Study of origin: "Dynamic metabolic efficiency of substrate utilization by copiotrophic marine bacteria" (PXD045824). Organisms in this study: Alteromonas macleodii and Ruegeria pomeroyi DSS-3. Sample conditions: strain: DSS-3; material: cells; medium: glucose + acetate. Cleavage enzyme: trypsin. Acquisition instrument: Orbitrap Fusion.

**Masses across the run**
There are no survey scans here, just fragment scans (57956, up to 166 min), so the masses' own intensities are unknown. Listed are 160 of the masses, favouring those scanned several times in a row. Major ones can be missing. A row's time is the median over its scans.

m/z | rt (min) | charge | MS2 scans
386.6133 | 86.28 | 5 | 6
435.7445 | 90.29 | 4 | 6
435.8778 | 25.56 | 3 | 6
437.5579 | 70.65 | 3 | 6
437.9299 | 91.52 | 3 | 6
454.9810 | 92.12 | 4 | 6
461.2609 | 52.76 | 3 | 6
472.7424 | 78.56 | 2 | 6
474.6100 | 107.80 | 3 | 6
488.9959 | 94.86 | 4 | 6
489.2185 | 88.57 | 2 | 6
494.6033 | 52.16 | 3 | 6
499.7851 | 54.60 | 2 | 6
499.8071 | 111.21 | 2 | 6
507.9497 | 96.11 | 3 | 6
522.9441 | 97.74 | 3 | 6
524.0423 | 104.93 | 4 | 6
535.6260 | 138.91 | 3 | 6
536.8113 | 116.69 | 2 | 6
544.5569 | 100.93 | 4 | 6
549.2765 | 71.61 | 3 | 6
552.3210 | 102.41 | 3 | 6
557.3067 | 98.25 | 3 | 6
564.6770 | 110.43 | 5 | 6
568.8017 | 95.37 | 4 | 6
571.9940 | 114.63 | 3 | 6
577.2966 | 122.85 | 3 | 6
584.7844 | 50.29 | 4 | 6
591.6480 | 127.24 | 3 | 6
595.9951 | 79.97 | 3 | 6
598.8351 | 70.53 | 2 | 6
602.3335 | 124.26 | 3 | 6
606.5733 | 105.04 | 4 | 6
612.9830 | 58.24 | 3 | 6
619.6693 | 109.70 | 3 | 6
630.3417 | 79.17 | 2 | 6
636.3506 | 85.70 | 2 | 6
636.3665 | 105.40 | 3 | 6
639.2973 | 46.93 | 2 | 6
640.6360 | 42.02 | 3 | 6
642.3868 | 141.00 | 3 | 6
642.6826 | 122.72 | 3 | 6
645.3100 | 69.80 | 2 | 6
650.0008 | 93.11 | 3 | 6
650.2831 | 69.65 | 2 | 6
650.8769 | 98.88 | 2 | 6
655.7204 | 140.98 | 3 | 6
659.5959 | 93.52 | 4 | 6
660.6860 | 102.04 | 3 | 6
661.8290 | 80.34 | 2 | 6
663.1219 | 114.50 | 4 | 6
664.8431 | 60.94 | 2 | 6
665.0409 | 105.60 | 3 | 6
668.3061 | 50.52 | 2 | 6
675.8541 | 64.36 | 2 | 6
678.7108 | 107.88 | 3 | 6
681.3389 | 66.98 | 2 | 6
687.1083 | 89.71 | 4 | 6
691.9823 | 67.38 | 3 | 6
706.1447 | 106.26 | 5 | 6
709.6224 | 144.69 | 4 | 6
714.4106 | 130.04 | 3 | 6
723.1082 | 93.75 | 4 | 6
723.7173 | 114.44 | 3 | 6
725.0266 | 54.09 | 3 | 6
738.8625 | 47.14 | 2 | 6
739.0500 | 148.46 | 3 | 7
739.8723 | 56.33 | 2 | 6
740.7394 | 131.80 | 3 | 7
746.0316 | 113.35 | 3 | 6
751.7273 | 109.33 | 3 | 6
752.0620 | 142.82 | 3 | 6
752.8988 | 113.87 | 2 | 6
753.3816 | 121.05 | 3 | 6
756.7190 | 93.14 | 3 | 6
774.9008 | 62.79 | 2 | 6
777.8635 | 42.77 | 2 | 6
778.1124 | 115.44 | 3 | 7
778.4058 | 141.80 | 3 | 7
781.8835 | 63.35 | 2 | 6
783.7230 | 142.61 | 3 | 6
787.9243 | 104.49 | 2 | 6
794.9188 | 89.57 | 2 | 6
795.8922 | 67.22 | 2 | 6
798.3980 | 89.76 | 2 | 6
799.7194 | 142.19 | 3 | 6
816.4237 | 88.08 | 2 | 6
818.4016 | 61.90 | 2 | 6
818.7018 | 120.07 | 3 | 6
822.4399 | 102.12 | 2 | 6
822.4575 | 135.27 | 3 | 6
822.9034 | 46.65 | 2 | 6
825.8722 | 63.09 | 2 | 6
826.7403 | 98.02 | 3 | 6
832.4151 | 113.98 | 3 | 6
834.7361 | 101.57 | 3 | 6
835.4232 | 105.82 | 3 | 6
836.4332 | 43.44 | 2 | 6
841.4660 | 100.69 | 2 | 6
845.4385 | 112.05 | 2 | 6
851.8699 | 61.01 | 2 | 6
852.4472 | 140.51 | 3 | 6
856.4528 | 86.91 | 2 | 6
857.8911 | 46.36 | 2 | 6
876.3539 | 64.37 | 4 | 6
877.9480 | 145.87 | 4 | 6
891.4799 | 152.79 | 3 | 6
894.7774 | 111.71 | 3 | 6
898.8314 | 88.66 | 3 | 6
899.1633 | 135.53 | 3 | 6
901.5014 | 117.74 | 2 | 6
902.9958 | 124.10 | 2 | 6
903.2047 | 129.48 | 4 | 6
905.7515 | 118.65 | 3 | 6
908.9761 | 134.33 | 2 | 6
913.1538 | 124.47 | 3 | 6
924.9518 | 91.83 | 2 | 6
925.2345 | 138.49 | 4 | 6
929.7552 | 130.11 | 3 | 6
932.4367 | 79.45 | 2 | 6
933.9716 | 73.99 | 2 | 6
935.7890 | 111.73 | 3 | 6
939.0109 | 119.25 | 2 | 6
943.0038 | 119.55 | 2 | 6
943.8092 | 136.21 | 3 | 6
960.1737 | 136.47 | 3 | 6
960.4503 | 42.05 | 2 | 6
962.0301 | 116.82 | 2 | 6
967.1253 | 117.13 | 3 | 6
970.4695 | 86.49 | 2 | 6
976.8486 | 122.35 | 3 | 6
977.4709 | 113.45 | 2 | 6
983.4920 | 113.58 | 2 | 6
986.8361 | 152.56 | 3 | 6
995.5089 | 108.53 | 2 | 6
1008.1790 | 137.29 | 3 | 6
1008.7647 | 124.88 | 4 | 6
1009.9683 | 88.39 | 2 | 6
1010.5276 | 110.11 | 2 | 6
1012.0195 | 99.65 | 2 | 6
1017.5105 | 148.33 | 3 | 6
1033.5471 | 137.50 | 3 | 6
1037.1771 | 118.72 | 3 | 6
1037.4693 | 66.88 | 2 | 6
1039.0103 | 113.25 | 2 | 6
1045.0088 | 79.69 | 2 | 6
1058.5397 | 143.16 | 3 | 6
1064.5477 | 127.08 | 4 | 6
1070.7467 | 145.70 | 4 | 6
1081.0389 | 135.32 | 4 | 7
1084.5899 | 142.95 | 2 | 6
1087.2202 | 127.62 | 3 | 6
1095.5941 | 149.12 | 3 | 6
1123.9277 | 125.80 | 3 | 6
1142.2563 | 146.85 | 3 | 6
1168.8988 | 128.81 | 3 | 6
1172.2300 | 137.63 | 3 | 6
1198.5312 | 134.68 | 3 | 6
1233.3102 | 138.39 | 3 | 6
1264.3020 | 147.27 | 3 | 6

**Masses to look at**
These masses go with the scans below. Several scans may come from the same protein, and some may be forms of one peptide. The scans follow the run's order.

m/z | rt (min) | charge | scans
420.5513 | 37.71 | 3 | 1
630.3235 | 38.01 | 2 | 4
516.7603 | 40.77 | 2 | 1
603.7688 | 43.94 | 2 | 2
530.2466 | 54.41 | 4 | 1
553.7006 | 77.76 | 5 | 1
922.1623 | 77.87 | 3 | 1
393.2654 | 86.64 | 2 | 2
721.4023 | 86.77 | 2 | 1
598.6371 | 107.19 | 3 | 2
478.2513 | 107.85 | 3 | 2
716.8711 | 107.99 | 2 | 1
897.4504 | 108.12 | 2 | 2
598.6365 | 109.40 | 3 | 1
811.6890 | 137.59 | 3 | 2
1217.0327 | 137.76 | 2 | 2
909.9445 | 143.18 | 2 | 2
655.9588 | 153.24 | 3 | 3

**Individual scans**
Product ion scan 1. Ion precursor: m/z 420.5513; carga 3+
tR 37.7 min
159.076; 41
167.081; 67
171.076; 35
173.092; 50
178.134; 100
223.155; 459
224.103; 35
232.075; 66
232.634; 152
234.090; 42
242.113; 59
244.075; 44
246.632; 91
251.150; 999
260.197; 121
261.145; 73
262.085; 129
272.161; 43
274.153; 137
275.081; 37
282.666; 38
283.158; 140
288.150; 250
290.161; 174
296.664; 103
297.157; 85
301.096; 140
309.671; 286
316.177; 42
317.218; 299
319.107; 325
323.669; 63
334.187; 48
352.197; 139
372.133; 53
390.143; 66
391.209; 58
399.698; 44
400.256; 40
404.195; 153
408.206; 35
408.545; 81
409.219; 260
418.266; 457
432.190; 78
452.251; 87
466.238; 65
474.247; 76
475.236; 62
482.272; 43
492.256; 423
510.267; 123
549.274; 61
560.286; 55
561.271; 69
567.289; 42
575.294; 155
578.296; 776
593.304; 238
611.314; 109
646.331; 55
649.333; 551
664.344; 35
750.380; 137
Peptide call: HLTGTTAC[Carbamidomethyl]TGIK [almost certain]
Fragment annotation:
251.150,b2
578.296,y5
649.333,y6
223.155,a2
418.266,y4
492.256,b5-H2O
319.107,int(C[Carbamidomethyl]TG)
317.218,y3
409.219,b4
593.304,b6-H2O
301.096,int(C[Carbamidomethyl]TG-H2O)
352.197,b3
750.380,y7
262.085,int(C[Carbamidomethyl]T)
510.267,b5
260.197,y2
611.314,b6
246.632,b5-H2O²⁺
297.157,b6-H2O²⁺
432.190,int(C[Carbamidomethyl]TGI)
561.271,y5-NH3
390.143,int(AC[Carbamidomethyl]TG)
232.075,int(AC[Carbamidomethyl])
391.209,b4-H2O
560.286,y5-H2O
173.092,int(TA)
334.187,b3-H2O
244.075,int(C[Carbamidomethyl]T-H2O)
482.272,a5
272.161,int(LTG)
234.090,int(C[Carbamidomethyl]T-CO)
159.076,int(TG)
400.256,y4-H2O
664.344,b7-H2O

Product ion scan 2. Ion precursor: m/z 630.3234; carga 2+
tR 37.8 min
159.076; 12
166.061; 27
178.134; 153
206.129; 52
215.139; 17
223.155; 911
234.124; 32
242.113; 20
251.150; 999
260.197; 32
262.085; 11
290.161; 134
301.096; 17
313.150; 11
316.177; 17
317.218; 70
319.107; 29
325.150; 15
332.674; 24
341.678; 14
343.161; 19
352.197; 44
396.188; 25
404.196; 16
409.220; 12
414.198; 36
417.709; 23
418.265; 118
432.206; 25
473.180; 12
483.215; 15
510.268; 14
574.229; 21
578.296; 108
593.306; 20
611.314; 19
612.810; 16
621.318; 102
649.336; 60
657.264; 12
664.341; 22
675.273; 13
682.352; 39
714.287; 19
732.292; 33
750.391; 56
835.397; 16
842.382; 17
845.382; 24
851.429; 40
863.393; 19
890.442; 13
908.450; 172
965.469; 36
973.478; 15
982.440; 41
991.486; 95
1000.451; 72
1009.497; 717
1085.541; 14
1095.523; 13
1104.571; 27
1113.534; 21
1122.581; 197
The same neutral mass as scan 1, in a different charge state and at about the same time. The peaks in common include that scan's b4, b5, b6, y2, y3, y4, y5 and y6.
Peptide call: HLTGTTAC[Carbamidomethyl]TGIK [almost certain]
Fragment annotation:
251.150,b2
223.155,a2
1009.497,y10
1122.581,y11
908.450,y9
418.265,y4
578.296,y5
621.318,p-H2O²⁺
991.486,y10-H2O
1000.451,b10
317.218,y3
649.336,y6
352.197,b3
982.440,b10-H2O
851.429,y8
682.352,b7
260.197,y2
319.107,int(C[Carbamidomethyl]TG)
1104.571,y11-H2O
332.674,b7-H2O²⁺
417.709,y8-NH3²⁺
664.341,b7-H2O
1113.534,b11
593.306,b6-H2O
611.314,b6
842.382,b8
215.139,int(LT)
301.096,int(C[Carbamidomethyl]TG-H2O)
510.268,b5
341.678,b7²⁺
1085.541,a11
1095.523,b11-H2O
890.442,y9-H2O
409.220,b4
159.076,int(TG)
262.085,int(C[Carbamidomethyl]T)

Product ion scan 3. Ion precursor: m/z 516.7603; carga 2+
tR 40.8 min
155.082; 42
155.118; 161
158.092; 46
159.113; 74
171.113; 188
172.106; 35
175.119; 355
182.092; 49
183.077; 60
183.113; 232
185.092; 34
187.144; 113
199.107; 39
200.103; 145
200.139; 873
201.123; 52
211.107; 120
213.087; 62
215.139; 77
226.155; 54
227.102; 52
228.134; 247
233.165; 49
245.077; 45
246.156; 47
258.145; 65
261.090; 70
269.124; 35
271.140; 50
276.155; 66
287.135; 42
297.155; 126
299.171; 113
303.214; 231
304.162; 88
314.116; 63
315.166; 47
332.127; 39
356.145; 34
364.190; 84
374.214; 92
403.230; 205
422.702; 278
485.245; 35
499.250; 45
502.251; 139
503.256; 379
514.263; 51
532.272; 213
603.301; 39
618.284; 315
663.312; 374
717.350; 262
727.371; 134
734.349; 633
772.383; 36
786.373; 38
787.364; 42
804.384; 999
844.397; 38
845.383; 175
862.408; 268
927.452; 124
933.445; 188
Peptide call: VAQAMEVER [almost certain]
Fragment annotation:
734.349,y6
663.312,y5
175.119,y1
422.702,y7-H2O²⁺
862.408,y7
532.272,y4
403.230,y3
933.445,y8
171.113,b2
845.383,y7-NH3
299.171,b3
304.162,y2
314.116,int(AME-H2O)
514.263,y4-H2O
271.140,int(AQA)
158.092,y1-NH3
287.135,y2-NH3
332.127,int(AME)
844.397,y7-H2O
Probable second peptide in the scan: NLSVDEQAR (2+), giving b2 228.134, y2 246.156, b3 315.166, y3 374.214, y4 503.256, y5 618.284, y6 717.350, y7 804.384

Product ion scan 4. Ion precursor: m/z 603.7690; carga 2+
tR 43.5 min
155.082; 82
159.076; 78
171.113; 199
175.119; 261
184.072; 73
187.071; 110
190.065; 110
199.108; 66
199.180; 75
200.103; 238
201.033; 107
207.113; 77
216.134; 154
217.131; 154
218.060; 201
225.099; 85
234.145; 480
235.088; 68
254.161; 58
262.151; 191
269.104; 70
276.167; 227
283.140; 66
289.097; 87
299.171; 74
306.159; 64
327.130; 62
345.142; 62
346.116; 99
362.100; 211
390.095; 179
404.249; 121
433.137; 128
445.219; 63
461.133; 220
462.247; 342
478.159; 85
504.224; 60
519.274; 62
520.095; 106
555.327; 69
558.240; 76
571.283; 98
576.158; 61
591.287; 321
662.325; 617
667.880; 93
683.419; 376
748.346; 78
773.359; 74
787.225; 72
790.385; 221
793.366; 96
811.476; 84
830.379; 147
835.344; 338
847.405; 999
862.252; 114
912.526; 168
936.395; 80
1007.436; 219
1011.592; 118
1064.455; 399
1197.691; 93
Peptide call: AAGC[Carbamidomethyl]GQAEWTR [almost certain]
Fragment annotation:
847.405,y7
662.325,y5
1064.455,y9
462.247,y3
591.287,y4
175.119,y1
200.103,b3
276.167,y2
790.385,y6
1007.436,y8
218.060,int(GC[Carbamidomethyl])
830.379,y7-NH3
190.065,int(GC[Carbamidomethyl]-CO)
346.116,int(C[Carbamidomethyl]GQ)
289.097,int(AGC[Carbamidomethyl])
773.359,y6-NH3
445.219,y3-NH3
504.224,y8²⁺
Probable second peptide in the scan: ADGTMHSVVTQPRPVSK (3+), giving b2 187.071, y2 234.145, b4 345.142, y6 683.419, y7 811.476, y8 912.526, y9 1011.592, y11 1197.691

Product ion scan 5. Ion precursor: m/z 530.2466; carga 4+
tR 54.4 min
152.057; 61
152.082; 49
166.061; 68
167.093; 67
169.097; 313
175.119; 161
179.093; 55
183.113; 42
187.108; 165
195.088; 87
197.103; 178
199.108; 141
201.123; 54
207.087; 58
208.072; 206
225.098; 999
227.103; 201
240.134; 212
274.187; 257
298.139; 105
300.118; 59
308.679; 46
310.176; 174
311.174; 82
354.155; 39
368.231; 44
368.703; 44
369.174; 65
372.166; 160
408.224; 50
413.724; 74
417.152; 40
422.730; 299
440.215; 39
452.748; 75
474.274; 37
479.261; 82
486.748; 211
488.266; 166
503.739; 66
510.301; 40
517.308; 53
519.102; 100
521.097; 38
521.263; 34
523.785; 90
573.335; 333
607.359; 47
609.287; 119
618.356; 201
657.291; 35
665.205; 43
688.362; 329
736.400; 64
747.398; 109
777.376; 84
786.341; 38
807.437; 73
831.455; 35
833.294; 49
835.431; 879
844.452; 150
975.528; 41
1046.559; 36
Peptide call: unassigned

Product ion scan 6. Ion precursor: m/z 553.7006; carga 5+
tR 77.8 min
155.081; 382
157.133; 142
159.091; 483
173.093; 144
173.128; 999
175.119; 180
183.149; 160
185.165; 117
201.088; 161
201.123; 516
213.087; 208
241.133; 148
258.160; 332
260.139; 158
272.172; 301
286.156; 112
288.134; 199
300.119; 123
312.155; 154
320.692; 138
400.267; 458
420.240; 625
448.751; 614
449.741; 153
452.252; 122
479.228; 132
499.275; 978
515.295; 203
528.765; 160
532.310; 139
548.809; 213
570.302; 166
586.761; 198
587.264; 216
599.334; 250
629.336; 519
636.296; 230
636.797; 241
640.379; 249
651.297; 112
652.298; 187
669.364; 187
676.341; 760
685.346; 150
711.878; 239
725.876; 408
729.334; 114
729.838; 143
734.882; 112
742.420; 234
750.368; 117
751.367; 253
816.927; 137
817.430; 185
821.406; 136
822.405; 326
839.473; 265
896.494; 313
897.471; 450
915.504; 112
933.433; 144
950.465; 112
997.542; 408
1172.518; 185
Peptide call: EALVGVHQVHSPDVVTVTGPLNDKPR [almost certain]
Fragment annotation:
173.128,int(VT-CO)
499.275,y9²⁺
676.341,b13-H2O²⁺
420.240,y7²⁺
448.751,y8²⁺
629.336,y5
201.123,int(VT)
400.267,y3
725.876,b14-H2O²⁺
997.542,y9
155.081,int(GP)
896.494,y8
272.172,y2
839.473,y7
599.334,y11²⁺
742.420,y6
548.809,y10²⁺
213.087,int(PD)
515.295,y4
175.119,y1
570.302,b11-H2O²⁺
201.088,b2
312.155,int(PDV)
685.346,b13²⁺
173.093,a2
300.119,int(SPD)
452.252,b5-H2O
734.882,b14²⁺
915.504,b9-H2O

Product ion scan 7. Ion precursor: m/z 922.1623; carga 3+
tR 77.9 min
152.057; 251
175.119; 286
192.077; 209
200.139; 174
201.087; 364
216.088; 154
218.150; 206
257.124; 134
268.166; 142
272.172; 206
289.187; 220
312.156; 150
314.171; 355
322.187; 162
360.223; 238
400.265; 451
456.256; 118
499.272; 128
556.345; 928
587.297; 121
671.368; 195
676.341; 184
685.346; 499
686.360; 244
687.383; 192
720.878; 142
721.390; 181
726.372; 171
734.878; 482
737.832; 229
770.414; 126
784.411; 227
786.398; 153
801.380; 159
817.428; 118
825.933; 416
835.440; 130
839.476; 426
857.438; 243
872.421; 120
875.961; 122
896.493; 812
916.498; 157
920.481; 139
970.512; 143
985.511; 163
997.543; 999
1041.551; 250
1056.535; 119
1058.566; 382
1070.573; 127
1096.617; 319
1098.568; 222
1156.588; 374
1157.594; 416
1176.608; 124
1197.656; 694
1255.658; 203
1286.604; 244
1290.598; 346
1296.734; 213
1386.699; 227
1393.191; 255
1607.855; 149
Same neutral mass as scan 6, in a different charge state and at about the same time. The peaks in common include that scan's b14²⁺, y1, y2, y3, y7, y8, y9 and y9²⁺.
Peptide call: EALVGVHQVHSPDVVTVTGPLNDKPR [almost certain]
Fragment annotation:
997.543,y9
896.493,y8
1197.656,y11
685.346,b13²⁺
734.878,b14²⁺
400.265,y3
839.476,y7
825.933,b16-H2O²⁺
1157.594,b11
201.087,b2
314.171,b3
1096.617,y10
175.119,y1
784.411,b15²⁺
1098.568,y20²⁺
1296.734,y12
272.172,y2
676.341,b13-H2O²⁺
726.372,b14-NH3²⁺
916.498,y17²⁺
312.156,int(PDV)
1607.855,y15
268.166,int(GPL)
499.272,y9²⁺
1070.573,b10
1176.608,y22²⁺
875.961,b17-NH3²⁺
817.428,b8-NH3

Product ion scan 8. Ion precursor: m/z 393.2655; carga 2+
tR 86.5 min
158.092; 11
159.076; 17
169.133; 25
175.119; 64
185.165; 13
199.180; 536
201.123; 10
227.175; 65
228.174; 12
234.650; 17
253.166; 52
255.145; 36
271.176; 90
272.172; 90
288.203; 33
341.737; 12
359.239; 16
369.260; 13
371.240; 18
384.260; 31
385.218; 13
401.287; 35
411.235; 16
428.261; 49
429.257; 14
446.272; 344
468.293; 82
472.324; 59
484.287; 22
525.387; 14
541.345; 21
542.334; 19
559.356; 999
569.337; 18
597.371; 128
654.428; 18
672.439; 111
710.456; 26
Peptide call: LISAIRL [almost certain]
Fragment annotation:
559.356,y5
199.180,a2
672.439,y6
271.176,y2-NH3
227.175,b2
472.324,y4
428.261,int(SAIR)
401.287,y3
288.203,y2
384.260,p-H2O²⁺
541.345,y5-H2O
542.334,y5-NH3
654.428,b6
159.076,int(SA)
201.123,int(IS)
Probable second peptide in the scan: LVRLDLPVPR (3+), giving y1 175.119, y2 272.172, b3 369.260, y3 371.240, y4 468.293, b5 597.371, b6 710.456

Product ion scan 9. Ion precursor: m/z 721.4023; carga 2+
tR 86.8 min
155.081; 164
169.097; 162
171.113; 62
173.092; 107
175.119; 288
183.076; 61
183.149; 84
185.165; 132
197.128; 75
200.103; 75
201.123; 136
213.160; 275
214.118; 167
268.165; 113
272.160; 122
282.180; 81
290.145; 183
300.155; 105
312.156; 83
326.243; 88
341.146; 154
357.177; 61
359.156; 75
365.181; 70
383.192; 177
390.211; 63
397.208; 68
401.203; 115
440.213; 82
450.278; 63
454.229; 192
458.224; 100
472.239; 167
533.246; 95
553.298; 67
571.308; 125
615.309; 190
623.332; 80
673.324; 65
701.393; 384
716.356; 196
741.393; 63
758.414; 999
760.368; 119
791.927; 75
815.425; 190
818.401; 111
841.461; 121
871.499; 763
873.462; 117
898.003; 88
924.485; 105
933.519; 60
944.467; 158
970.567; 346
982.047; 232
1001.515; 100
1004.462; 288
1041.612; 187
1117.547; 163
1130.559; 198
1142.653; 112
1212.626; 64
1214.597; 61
Peptide call: ADITAVIGPTISQR [almost certain]
Fragment annotation:
758.414,y7
871.499,y8
701.393,y6
970.567,y9
175.119,y1
213.160,int(VI)
454.229,b5-H2O
1041.612,y10
383.192,b4-H2O
472.239,b5
155.081,int(GP)
201.123,int(IS)
185.165,int(VI-CO)
571.308,b6
272.160,a3
401.203,b4
268.165,int(IGP)
1142.653,y11
173.092,int(TA)
300.155,b3
553.298,b6-H2O
390.211,y3
741.393,y7-NH3
171.113,int(AV)
Probable second peptide in the scan: EVGPLEVTPLDDR (2+), giving y2 290.145, y5 615.309, y6 716.356, y7 815.425, y8 944.467

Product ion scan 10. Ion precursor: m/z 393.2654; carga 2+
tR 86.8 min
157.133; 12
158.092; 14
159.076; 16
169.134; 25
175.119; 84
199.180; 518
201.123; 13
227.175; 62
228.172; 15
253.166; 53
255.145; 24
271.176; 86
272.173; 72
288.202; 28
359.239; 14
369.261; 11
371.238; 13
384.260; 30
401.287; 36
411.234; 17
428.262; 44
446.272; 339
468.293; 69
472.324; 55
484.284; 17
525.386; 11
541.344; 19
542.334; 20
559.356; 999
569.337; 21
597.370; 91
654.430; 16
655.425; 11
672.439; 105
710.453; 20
Same precursor as scan 8 and at about the same time. Shared peaks include scan 8's b2, b6, y2, y3, y4, y5 and y6.
Peptide call: LISAIRL [almost certain]
Fragment annotation:
559.356,y5
199.180,a2
672.439,y6
271.176,y2-NH3
227.175,b2
472.324,y4
428.262,int(SAIR)
401.287,y3
384.260,p-H2O²⁺
288.202,y2
542.334,y5-NH3
541.344,y5-H2O
159.076,int(SA)
654.430,b6
201.123,int(IS)
Probable second peptide in the scan: LVRLDLPVPR (3+), giving y1 175.119, y2 272.173, b3 369.261, y3 371.238, y4 468.293, b5 597.370, b6 710.453

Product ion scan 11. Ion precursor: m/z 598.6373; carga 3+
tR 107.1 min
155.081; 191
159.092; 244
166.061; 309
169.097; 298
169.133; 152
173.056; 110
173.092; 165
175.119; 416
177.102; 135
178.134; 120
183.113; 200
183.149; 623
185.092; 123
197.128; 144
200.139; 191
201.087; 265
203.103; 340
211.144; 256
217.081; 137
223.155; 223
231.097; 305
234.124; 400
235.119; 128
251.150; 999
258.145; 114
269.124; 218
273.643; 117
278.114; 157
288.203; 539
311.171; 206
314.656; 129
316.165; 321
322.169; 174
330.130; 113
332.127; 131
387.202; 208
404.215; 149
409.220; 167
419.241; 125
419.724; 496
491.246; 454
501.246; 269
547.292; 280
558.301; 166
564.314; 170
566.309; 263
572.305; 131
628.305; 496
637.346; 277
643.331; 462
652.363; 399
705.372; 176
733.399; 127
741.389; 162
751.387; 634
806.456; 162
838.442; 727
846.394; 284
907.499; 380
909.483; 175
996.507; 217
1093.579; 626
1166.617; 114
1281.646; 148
Peptide call: DGFGNPIWTNKFEIR [almost certain]
Fragment annotation:
1093.579,y8
288.203,y2
175.119,y1
652.363,y10²⁺
907.499,y7
547.292,y8²⁺
159.092,immonium W
564.314,y4
806.456,y6
173.056,b2

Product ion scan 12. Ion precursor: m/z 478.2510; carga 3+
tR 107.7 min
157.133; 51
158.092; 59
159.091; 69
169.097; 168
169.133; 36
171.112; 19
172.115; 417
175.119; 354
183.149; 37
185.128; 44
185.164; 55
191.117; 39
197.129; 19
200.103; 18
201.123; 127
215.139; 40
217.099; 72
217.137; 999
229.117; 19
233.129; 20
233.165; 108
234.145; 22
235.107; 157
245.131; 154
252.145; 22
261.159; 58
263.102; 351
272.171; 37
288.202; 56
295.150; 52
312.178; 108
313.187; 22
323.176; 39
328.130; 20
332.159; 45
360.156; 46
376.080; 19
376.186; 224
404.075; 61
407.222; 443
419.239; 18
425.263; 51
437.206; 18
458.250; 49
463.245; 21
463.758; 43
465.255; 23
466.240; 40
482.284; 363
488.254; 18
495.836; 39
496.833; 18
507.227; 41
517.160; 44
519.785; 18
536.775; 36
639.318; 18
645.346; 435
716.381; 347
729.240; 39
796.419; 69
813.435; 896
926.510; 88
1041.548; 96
Peptide call: MLFDLPAYGLHR [almost certain]
Fragment annotation:
217.137,a2
813.435,y7
407.222,y7²⁺
645.346,y5
482.284,y4
175.119,y1
263.102,int(FD)
716.381,y6
376.186,int(LFD)
169.097,int(PA)
235.107,int(AY)
245.131,b2
201.123,int(DL-CO)
233.165,int(LF-CO)
312.178,y2
1041.548,y9
926.510,y8
796.419,y7-NH3
158.092,y1-NH3
261.159,int(LF)
295.150,y2-NH3
425.263,y3
332.159,int(PAY)
463.758,y8²⁺
507.227,b4
323.176,y5²⁺
465.255,y4-NH3
233.129,y4-NH3²⁺
171.112,int(GL)
229.117,int(DL)

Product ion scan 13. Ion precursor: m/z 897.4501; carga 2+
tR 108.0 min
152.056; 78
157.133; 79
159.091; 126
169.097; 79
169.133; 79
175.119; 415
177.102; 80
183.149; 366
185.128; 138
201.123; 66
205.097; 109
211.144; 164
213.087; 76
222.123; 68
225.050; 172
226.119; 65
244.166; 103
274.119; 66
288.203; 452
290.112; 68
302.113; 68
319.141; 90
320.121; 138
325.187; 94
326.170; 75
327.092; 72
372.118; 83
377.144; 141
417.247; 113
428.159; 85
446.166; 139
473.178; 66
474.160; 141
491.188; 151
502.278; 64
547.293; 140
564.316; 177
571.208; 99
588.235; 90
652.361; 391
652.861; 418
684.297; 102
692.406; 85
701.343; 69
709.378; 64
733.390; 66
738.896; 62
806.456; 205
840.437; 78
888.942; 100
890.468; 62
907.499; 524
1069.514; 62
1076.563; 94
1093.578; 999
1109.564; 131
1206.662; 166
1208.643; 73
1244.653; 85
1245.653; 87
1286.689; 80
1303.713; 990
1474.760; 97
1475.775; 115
The same neutral mass as scan 11, in a different charge state. Shared peaks include that scan's y1, y2, y4, y6, y7, y8, y8²⁺ and y10²⁺.
Peptide call: DGFGNPIWTNKFEIR [almost certain]
Fragment annotation:
1093.578,y8
1303.713,y10
907.499,y7
288.203,y2
652.861,y10²⁺ 13C
175.119,y1
652.361,y10²⁺
183.149,int(PI-CO)
806.456,y6
564.316,y4
1206.662,y9
211.144,int(PI)
491.188,b5
377.144,b4
474.160,b5-NH3
547.293,y8²⁺
320.121,b3
159.091,immonium W
417.247,y3
205.097,int(GF)
684.297,b7-NH3
888.942,p-NH3²⁺
571.208,b6-NH3
325.187,int(NPI)
319.141,int(FGN)
588.235,b6
692.406,y5
177.102,int(GF-CO)
1286.689,y10-NH3
302.113,b3-H2O
473.178,b5-H2O
709.378,y11²⁺
890.468,y7-NH3

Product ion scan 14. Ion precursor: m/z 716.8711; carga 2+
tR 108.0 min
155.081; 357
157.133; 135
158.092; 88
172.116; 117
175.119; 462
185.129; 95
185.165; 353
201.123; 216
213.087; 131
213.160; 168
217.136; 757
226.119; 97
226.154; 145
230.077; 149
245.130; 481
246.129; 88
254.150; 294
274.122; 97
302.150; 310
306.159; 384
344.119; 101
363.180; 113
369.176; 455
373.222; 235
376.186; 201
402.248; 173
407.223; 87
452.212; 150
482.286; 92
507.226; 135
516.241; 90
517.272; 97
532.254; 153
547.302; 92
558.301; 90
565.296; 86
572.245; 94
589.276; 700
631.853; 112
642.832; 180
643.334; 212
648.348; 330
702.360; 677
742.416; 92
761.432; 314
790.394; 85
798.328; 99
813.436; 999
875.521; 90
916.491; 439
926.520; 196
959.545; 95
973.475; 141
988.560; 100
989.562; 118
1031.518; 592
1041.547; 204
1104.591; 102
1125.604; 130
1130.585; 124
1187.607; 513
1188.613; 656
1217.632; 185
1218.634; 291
The same neutral mass as scan 12, in a different charge state and at about the same time. The peaks in common include that scan's b2, b4, y1, y4, y7, y7²⁺, y8 and y9.
Peptide call: MLFDLPAYGLHR [highly likely]
Fragment annotation:
813.436,y7
217.136,a2
1188.613,y10
245.130,b2
175.119,y1
1041.547,y9
376.186,int(LFD)
926.520,y8
507.226,b4
482.286,y4
158.092,y1-NH3
407.223,y7²⁺
Probable second peptide in the scan: FPGVDTILGPEMR (2+), giving b3 302.150, y2 306.159, b5 516.241, y4 532.254, y5 589.276, y6 702.360, y8 916.491, y9 1031.518, y10 1130.585, y11 1187.607

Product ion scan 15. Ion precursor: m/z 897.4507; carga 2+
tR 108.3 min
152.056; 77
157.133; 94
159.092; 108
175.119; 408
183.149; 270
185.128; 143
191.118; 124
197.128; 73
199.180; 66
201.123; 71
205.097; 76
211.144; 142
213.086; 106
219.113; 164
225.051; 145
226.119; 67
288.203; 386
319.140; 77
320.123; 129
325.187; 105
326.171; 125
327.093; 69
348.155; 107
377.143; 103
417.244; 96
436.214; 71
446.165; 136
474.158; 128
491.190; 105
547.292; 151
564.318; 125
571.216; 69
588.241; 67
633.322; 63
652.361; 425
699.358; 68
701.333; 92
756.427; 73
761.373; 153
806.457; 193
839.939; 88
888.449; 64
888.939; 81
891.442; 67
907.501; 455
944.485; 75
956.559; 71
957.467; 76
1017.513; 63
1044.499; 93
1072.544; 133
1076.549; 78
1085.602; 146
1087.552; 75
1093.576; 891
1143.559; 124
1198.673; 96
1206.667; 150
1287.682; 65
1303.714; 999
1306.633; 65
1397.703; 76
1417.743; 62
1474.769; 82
Same precursor as scan 13 and at about the same time. Recurring here: that scan's y4, y6, y7, y8, y8²⁺, y9, y10 and y10²⁺.
Peptide call: DGFGNPIWTNKFEIR [almost certain]
Fragment annotation:
1303.714,y10
1093.576,y8
907.501,y7
652.361,y10²⁺
175.119,y1
288.203,y2
183.149,int(PI-CO)
806.457,y6
547.292,y8²⁺
1206.667,y9
211.144,int(PI)
320.123,b3
474.158,b5-NH3
564.318,y4
159.092,immonium W
491.190,b5
325.187,int(NPI)
377.143,b4
417.244,y3
701.333,b7
839.939,y14²⁺
1474.769,y12
888.939,p-NH3²⁺
1076.549,y8-NH3
319.140,int(FGN)
205.097,int(GF)
571.216,b6-NH3
588.241,b6
888.449,p-H2O²⁺
1417.743,y11

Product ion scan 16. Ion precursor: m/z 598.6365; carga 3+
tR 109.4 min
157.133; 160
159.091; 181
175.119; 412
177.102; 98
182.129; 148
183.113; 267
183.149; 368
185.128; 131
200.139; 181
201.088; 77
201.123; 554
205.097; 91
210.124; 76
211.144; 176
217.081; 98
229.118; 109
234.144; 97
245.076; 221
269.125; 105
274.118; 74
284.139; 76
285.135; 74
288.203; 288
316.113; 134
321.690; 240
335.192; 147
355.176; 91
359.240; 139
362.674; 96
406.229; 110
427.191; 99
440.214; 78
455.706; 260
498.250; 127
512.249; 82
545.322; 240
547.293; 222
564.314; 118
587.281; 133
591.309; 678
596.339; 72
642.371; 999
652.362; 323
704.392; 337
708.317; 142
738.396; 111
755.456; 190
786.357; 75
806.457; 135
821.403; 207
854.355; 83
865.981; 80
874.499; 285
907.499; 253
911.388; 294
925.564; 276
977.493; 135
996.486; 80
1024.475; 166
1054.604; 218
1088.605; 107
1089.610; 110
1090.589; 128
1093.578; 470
Same neutral mass as scan 15, at another charge. The peaks in common include that scan's y1, y2, y4, y6, y7, y8, y8²⁺ and y10²⁺.
Peptide call: DGFGNPIWTNKFEIR [almost certain]
Fragment annotation:
1093.578,y8
175.119,y1
652.362,y10²⁺
288.203,y2
907.499,y7
547.293,y8²⁺
159.091,immonium W
806.457,y6
564.314,y4
Probable second peptide in the scan: QVTEFHEGILPWALR (3+), giving y3 359.240, y4 545.322, y5 642.371, y6 755.456, y8 925.564, y9 1054.604

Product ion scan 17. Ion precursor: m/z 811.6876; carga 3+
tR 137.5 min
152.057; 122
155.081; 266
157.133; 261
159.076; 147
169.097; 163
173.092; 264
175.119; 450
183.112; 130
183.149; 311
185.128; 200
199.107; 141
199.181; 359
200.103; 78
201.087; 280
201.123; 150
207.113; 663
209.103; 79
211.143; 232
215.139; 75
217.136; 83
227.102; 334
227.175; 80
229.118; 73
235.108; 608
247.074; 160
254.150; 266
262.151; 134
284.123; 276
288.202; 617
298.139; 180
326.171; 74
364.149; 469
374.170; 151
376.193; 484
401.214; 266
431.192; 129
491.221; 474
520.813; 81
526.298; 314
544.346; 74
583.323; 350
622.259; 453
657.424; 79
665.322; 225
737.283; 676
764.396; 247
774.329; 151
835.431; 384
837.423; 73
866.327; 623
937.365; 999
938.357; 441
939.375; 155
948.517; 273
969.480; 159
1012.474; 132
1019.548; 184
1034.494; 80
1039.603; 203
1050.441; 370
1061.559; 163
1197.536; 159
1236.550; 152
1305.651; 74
Peptide call: AYEVGPEFLDDFLAEDMDNSR [almost certain]
Fragment annotation:
937.365,y8
737.283,y6
207.113,a2
866.327,y7
235.108,b2
376.193,y3
491.221,y4
364.149,b3
622.259,y5
175.119,y1
1050.441,y9
227.102,int(PE)
201.087,int(AE)
284.123,int(GPE)
254.150,int(VGP)
155.081,int(GP)
173.092,int(AE-CO)
157.133,int(LA-CO)
185.128,int(LA)
247.074,int(DM)
1236.550,b11
374.170,int(PEF)
201.123,int(EV-CO)
199.107,int(PE-CO)
262.151,y2
431.192,int(GPEF)
229.118,int(EV)

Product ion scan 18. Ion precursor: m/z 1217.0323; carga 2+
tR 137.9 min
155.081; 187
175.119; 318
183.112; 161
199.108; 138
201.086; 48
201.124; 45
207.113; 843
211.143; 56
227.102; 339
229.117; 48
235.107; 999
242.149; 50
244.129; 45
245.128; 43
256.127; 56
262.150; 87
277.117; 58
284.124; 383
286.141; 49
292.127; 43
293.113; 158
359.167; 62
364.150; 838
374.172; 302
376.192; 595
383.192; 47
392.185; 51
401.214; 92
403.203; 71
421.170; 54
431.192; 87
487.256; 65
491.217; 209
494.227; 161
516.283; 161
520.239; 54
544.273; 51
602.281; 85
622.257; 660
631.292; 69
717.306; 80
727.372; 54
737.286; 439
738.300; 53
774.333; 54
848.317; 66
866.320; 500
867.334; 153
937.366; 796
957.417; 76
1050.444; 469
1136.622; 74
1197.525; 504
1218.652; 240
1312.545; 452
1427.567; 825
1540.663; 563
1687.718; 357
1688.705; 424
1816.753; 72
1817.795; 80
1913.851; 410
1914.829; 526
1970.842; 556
Same neutral mass as scan 17, at another charge and at about the same time. Recurring here: that scan's y2, y3, y4, y5, y6, y7, y8 and y9.
Peptide call: AYEVGPEFLDDFLAEDMDNSR [almost certain]
Fragment annotation:
235.107,b2
207.113,a2
364.150,b3
1427.567,y12
937.366,y8
622.257,y5
376.192,y3
1540.663,y13
1970.842,y17
1197.525,y10
866.320,y7
1050.444,y9
1312.545,y11
737.286,y6
1913.851,y16
284.124,int(GPE)
1687.718,y14
227.102,int(PE)
175.119,y1
374.172,int(PEF)
491.217,y4
155.081,int(GP)
293.113,int(YE)
199.108,int(PE-CO)
262.150,y2
431.192,int(GPEF)
602.281,int(PEFLD)
717.306,int(PEFLDD)
957.417,y16²⁺
1816.753,y15
848.317,y7-H2O
487.256,int(PEFL)
359.167,y3-NH3
277.117,int(EF)
520.239,b5
286.141,int(EVG)
229.117,int(EV)
201.086,int(AE)
383.192,int(EVGP)
201.124,int(EV-CO)
245.128,y2-NH3

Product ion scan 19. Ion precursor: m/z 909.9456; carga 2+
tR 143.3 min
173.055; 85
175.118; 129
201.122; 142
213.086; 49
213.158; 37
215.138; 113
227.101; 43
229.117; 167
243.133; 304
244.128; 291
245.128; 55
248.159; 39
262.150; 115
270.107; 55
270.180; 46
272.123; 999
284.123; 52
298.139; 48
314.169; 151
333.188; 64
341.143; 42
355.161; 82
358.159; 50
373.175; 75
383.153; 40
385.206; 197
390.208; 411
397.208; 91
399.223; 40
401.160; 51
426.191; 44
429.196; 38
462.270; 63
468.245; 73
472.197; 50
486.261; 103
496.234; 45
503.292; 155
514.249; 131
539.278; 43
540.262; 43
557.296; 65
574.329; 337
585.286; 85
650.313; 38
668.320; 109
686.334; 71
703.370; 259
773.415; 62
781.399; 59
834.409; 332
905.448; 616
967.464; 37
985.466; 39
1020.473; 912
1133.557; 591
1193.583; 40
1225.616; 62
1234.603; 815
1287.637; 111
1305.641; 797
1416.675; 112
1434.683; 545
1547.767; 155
Peptide call: DGVLEATLDAMEALGASR [almost certain]
Fragment annotation:
272.123,b3
1020.473,y10
1234.603,y12
1305.641,y13
905.448,y9
1133.557,y11
1434.683,y14
390.208,y4
574.329,y6
834.409,y8
243.133,int(LE)
244.128,a3
703.370,y7
385.206,b4
229.117,int(LD)
503.292,y5
1547.767,y15
314.169,int(LEA)
201.122,int(LD-CO)
514.249,b5
175.118,y1
262.150,y2
215.138,int(TL)
1416.675,y14-H2O
1287.637,y13-H2O
668.320,b7-H2O
486.261,y5-NH3
585.286,b6
173.055,b2
686.334,b7
557.296,y6-NH3
333.188,y3
781.399,b8-H2O
270.180,int(GVL)
496.234,b5-H2O
399.223,int(GVLE)
213.158,int(VL)
967.464,b10-H2O

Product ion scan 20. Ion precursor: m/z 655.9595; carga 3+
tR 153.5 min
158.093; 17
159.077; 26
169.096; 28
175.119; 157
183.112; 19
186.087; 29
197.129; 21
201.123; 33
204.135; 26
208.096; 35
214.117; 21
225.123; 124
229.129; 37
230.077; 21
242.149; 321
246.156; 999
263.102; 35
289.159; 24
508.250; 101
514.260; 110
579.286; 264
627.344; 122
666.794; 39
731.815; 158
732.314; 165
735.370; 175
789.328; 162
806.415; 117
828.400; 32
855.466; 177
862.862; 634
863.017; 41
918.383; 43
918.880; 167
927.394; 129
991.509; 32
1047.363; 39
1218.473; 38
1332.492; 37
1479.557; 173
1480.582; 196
Peptide call: no reliable match

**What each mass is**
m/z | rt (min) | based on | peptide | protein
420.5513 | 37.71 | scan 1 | HLTGTTAC[Carbamidomethyl]TGIK | BNR/Asp-box repeat domain protein (Q5LRB9)
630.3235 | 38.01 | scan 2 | HLTGTTAC[Carbamidomethyl]TGIK | BNR/Asp-box repeat domain protein (Q5LRB9)
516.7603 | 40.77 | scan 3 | VAQAMEVER | Purine nucleoside phosphorylase (Q5LUZ6)
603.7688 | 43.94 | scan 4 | AAGC[Carbamidomethyl]GQAEWTR | Purine nucleoside phosphorylase (Q5LUZ6)
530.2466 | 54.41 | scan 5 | unknown | -
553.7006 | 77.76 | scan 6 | EALVGVHQVHSPDVVTVTGPLNDKPR | Purine nucleoside phosphorylase (Q5LUZ6)
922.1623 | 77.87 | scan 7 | EALVGVHQVHSPDVVTVTGPLNDKPR | Purine nucleoside phosphorylase (Q5LUZ6)
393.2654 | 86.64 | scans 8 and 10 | LISAIRL | Purine nucleoside phosphorylase (Q5LUZ6)
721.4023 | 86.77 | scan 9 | ADITAVIGPTISQR | Purine nucleoside phosphorylase (Q5LUZ6)
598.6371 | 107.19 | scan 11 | DGFGNPIWTNKFEIR | BNR/Asp-box repeat domain protein (Q5LRB9)
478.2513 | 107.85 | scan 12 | MLFDLPAYGLHR | Purine nucleoside phosphorylase (Q5LUZ6)
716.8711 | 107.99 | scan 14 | MLFDLPAYGLHR | Purine nucleoside phosphorylase (Q5LUZ6)
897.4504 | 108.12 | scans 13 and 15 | DGFGNPIWTNKFEIR | BNR/Asp-box repeat domain protein (Q5LRB9)
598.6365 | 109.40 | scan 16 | DGFGNPIWTNKFEIR | BNR/Asp-box repeat domain protein (Q5LRB9)
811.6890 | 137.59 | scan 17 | AYEVGPEFLDDFLAEDMDNSR | Purine nucleoside phosphorylase (Q5LUZ6)
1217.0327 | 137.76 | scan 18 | AYEVGPEFLDDFLAEDMDNSR | Purine nucleoside phosphorylase (Q5LUZ6)
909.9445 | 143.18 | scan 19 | DGVLEATLDAMEALGASR | Purine nucleoside phosphorylase (Q5LUZ6)
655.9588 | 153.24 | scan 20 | unknown | -

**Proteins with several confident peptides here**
- Scans 1, 2, 11, 13, 15 and 16: 2 peptides of BNR/Asp-box repeat domain protein (SPO2210, Q5LRB9). These scans cover residues 646-672 of its 716 residues.
- Scans 3, 4, 6, 7, 8, 9, 10, 12, 14, 17, 18 and 19: 8 peptides of Purine nucleoside phosphorylase (SPO0906, Q5LUZ6). These scans cover residues 53-87, 132-184, 194-205, 208-218 and 245-251 of its 251 residues.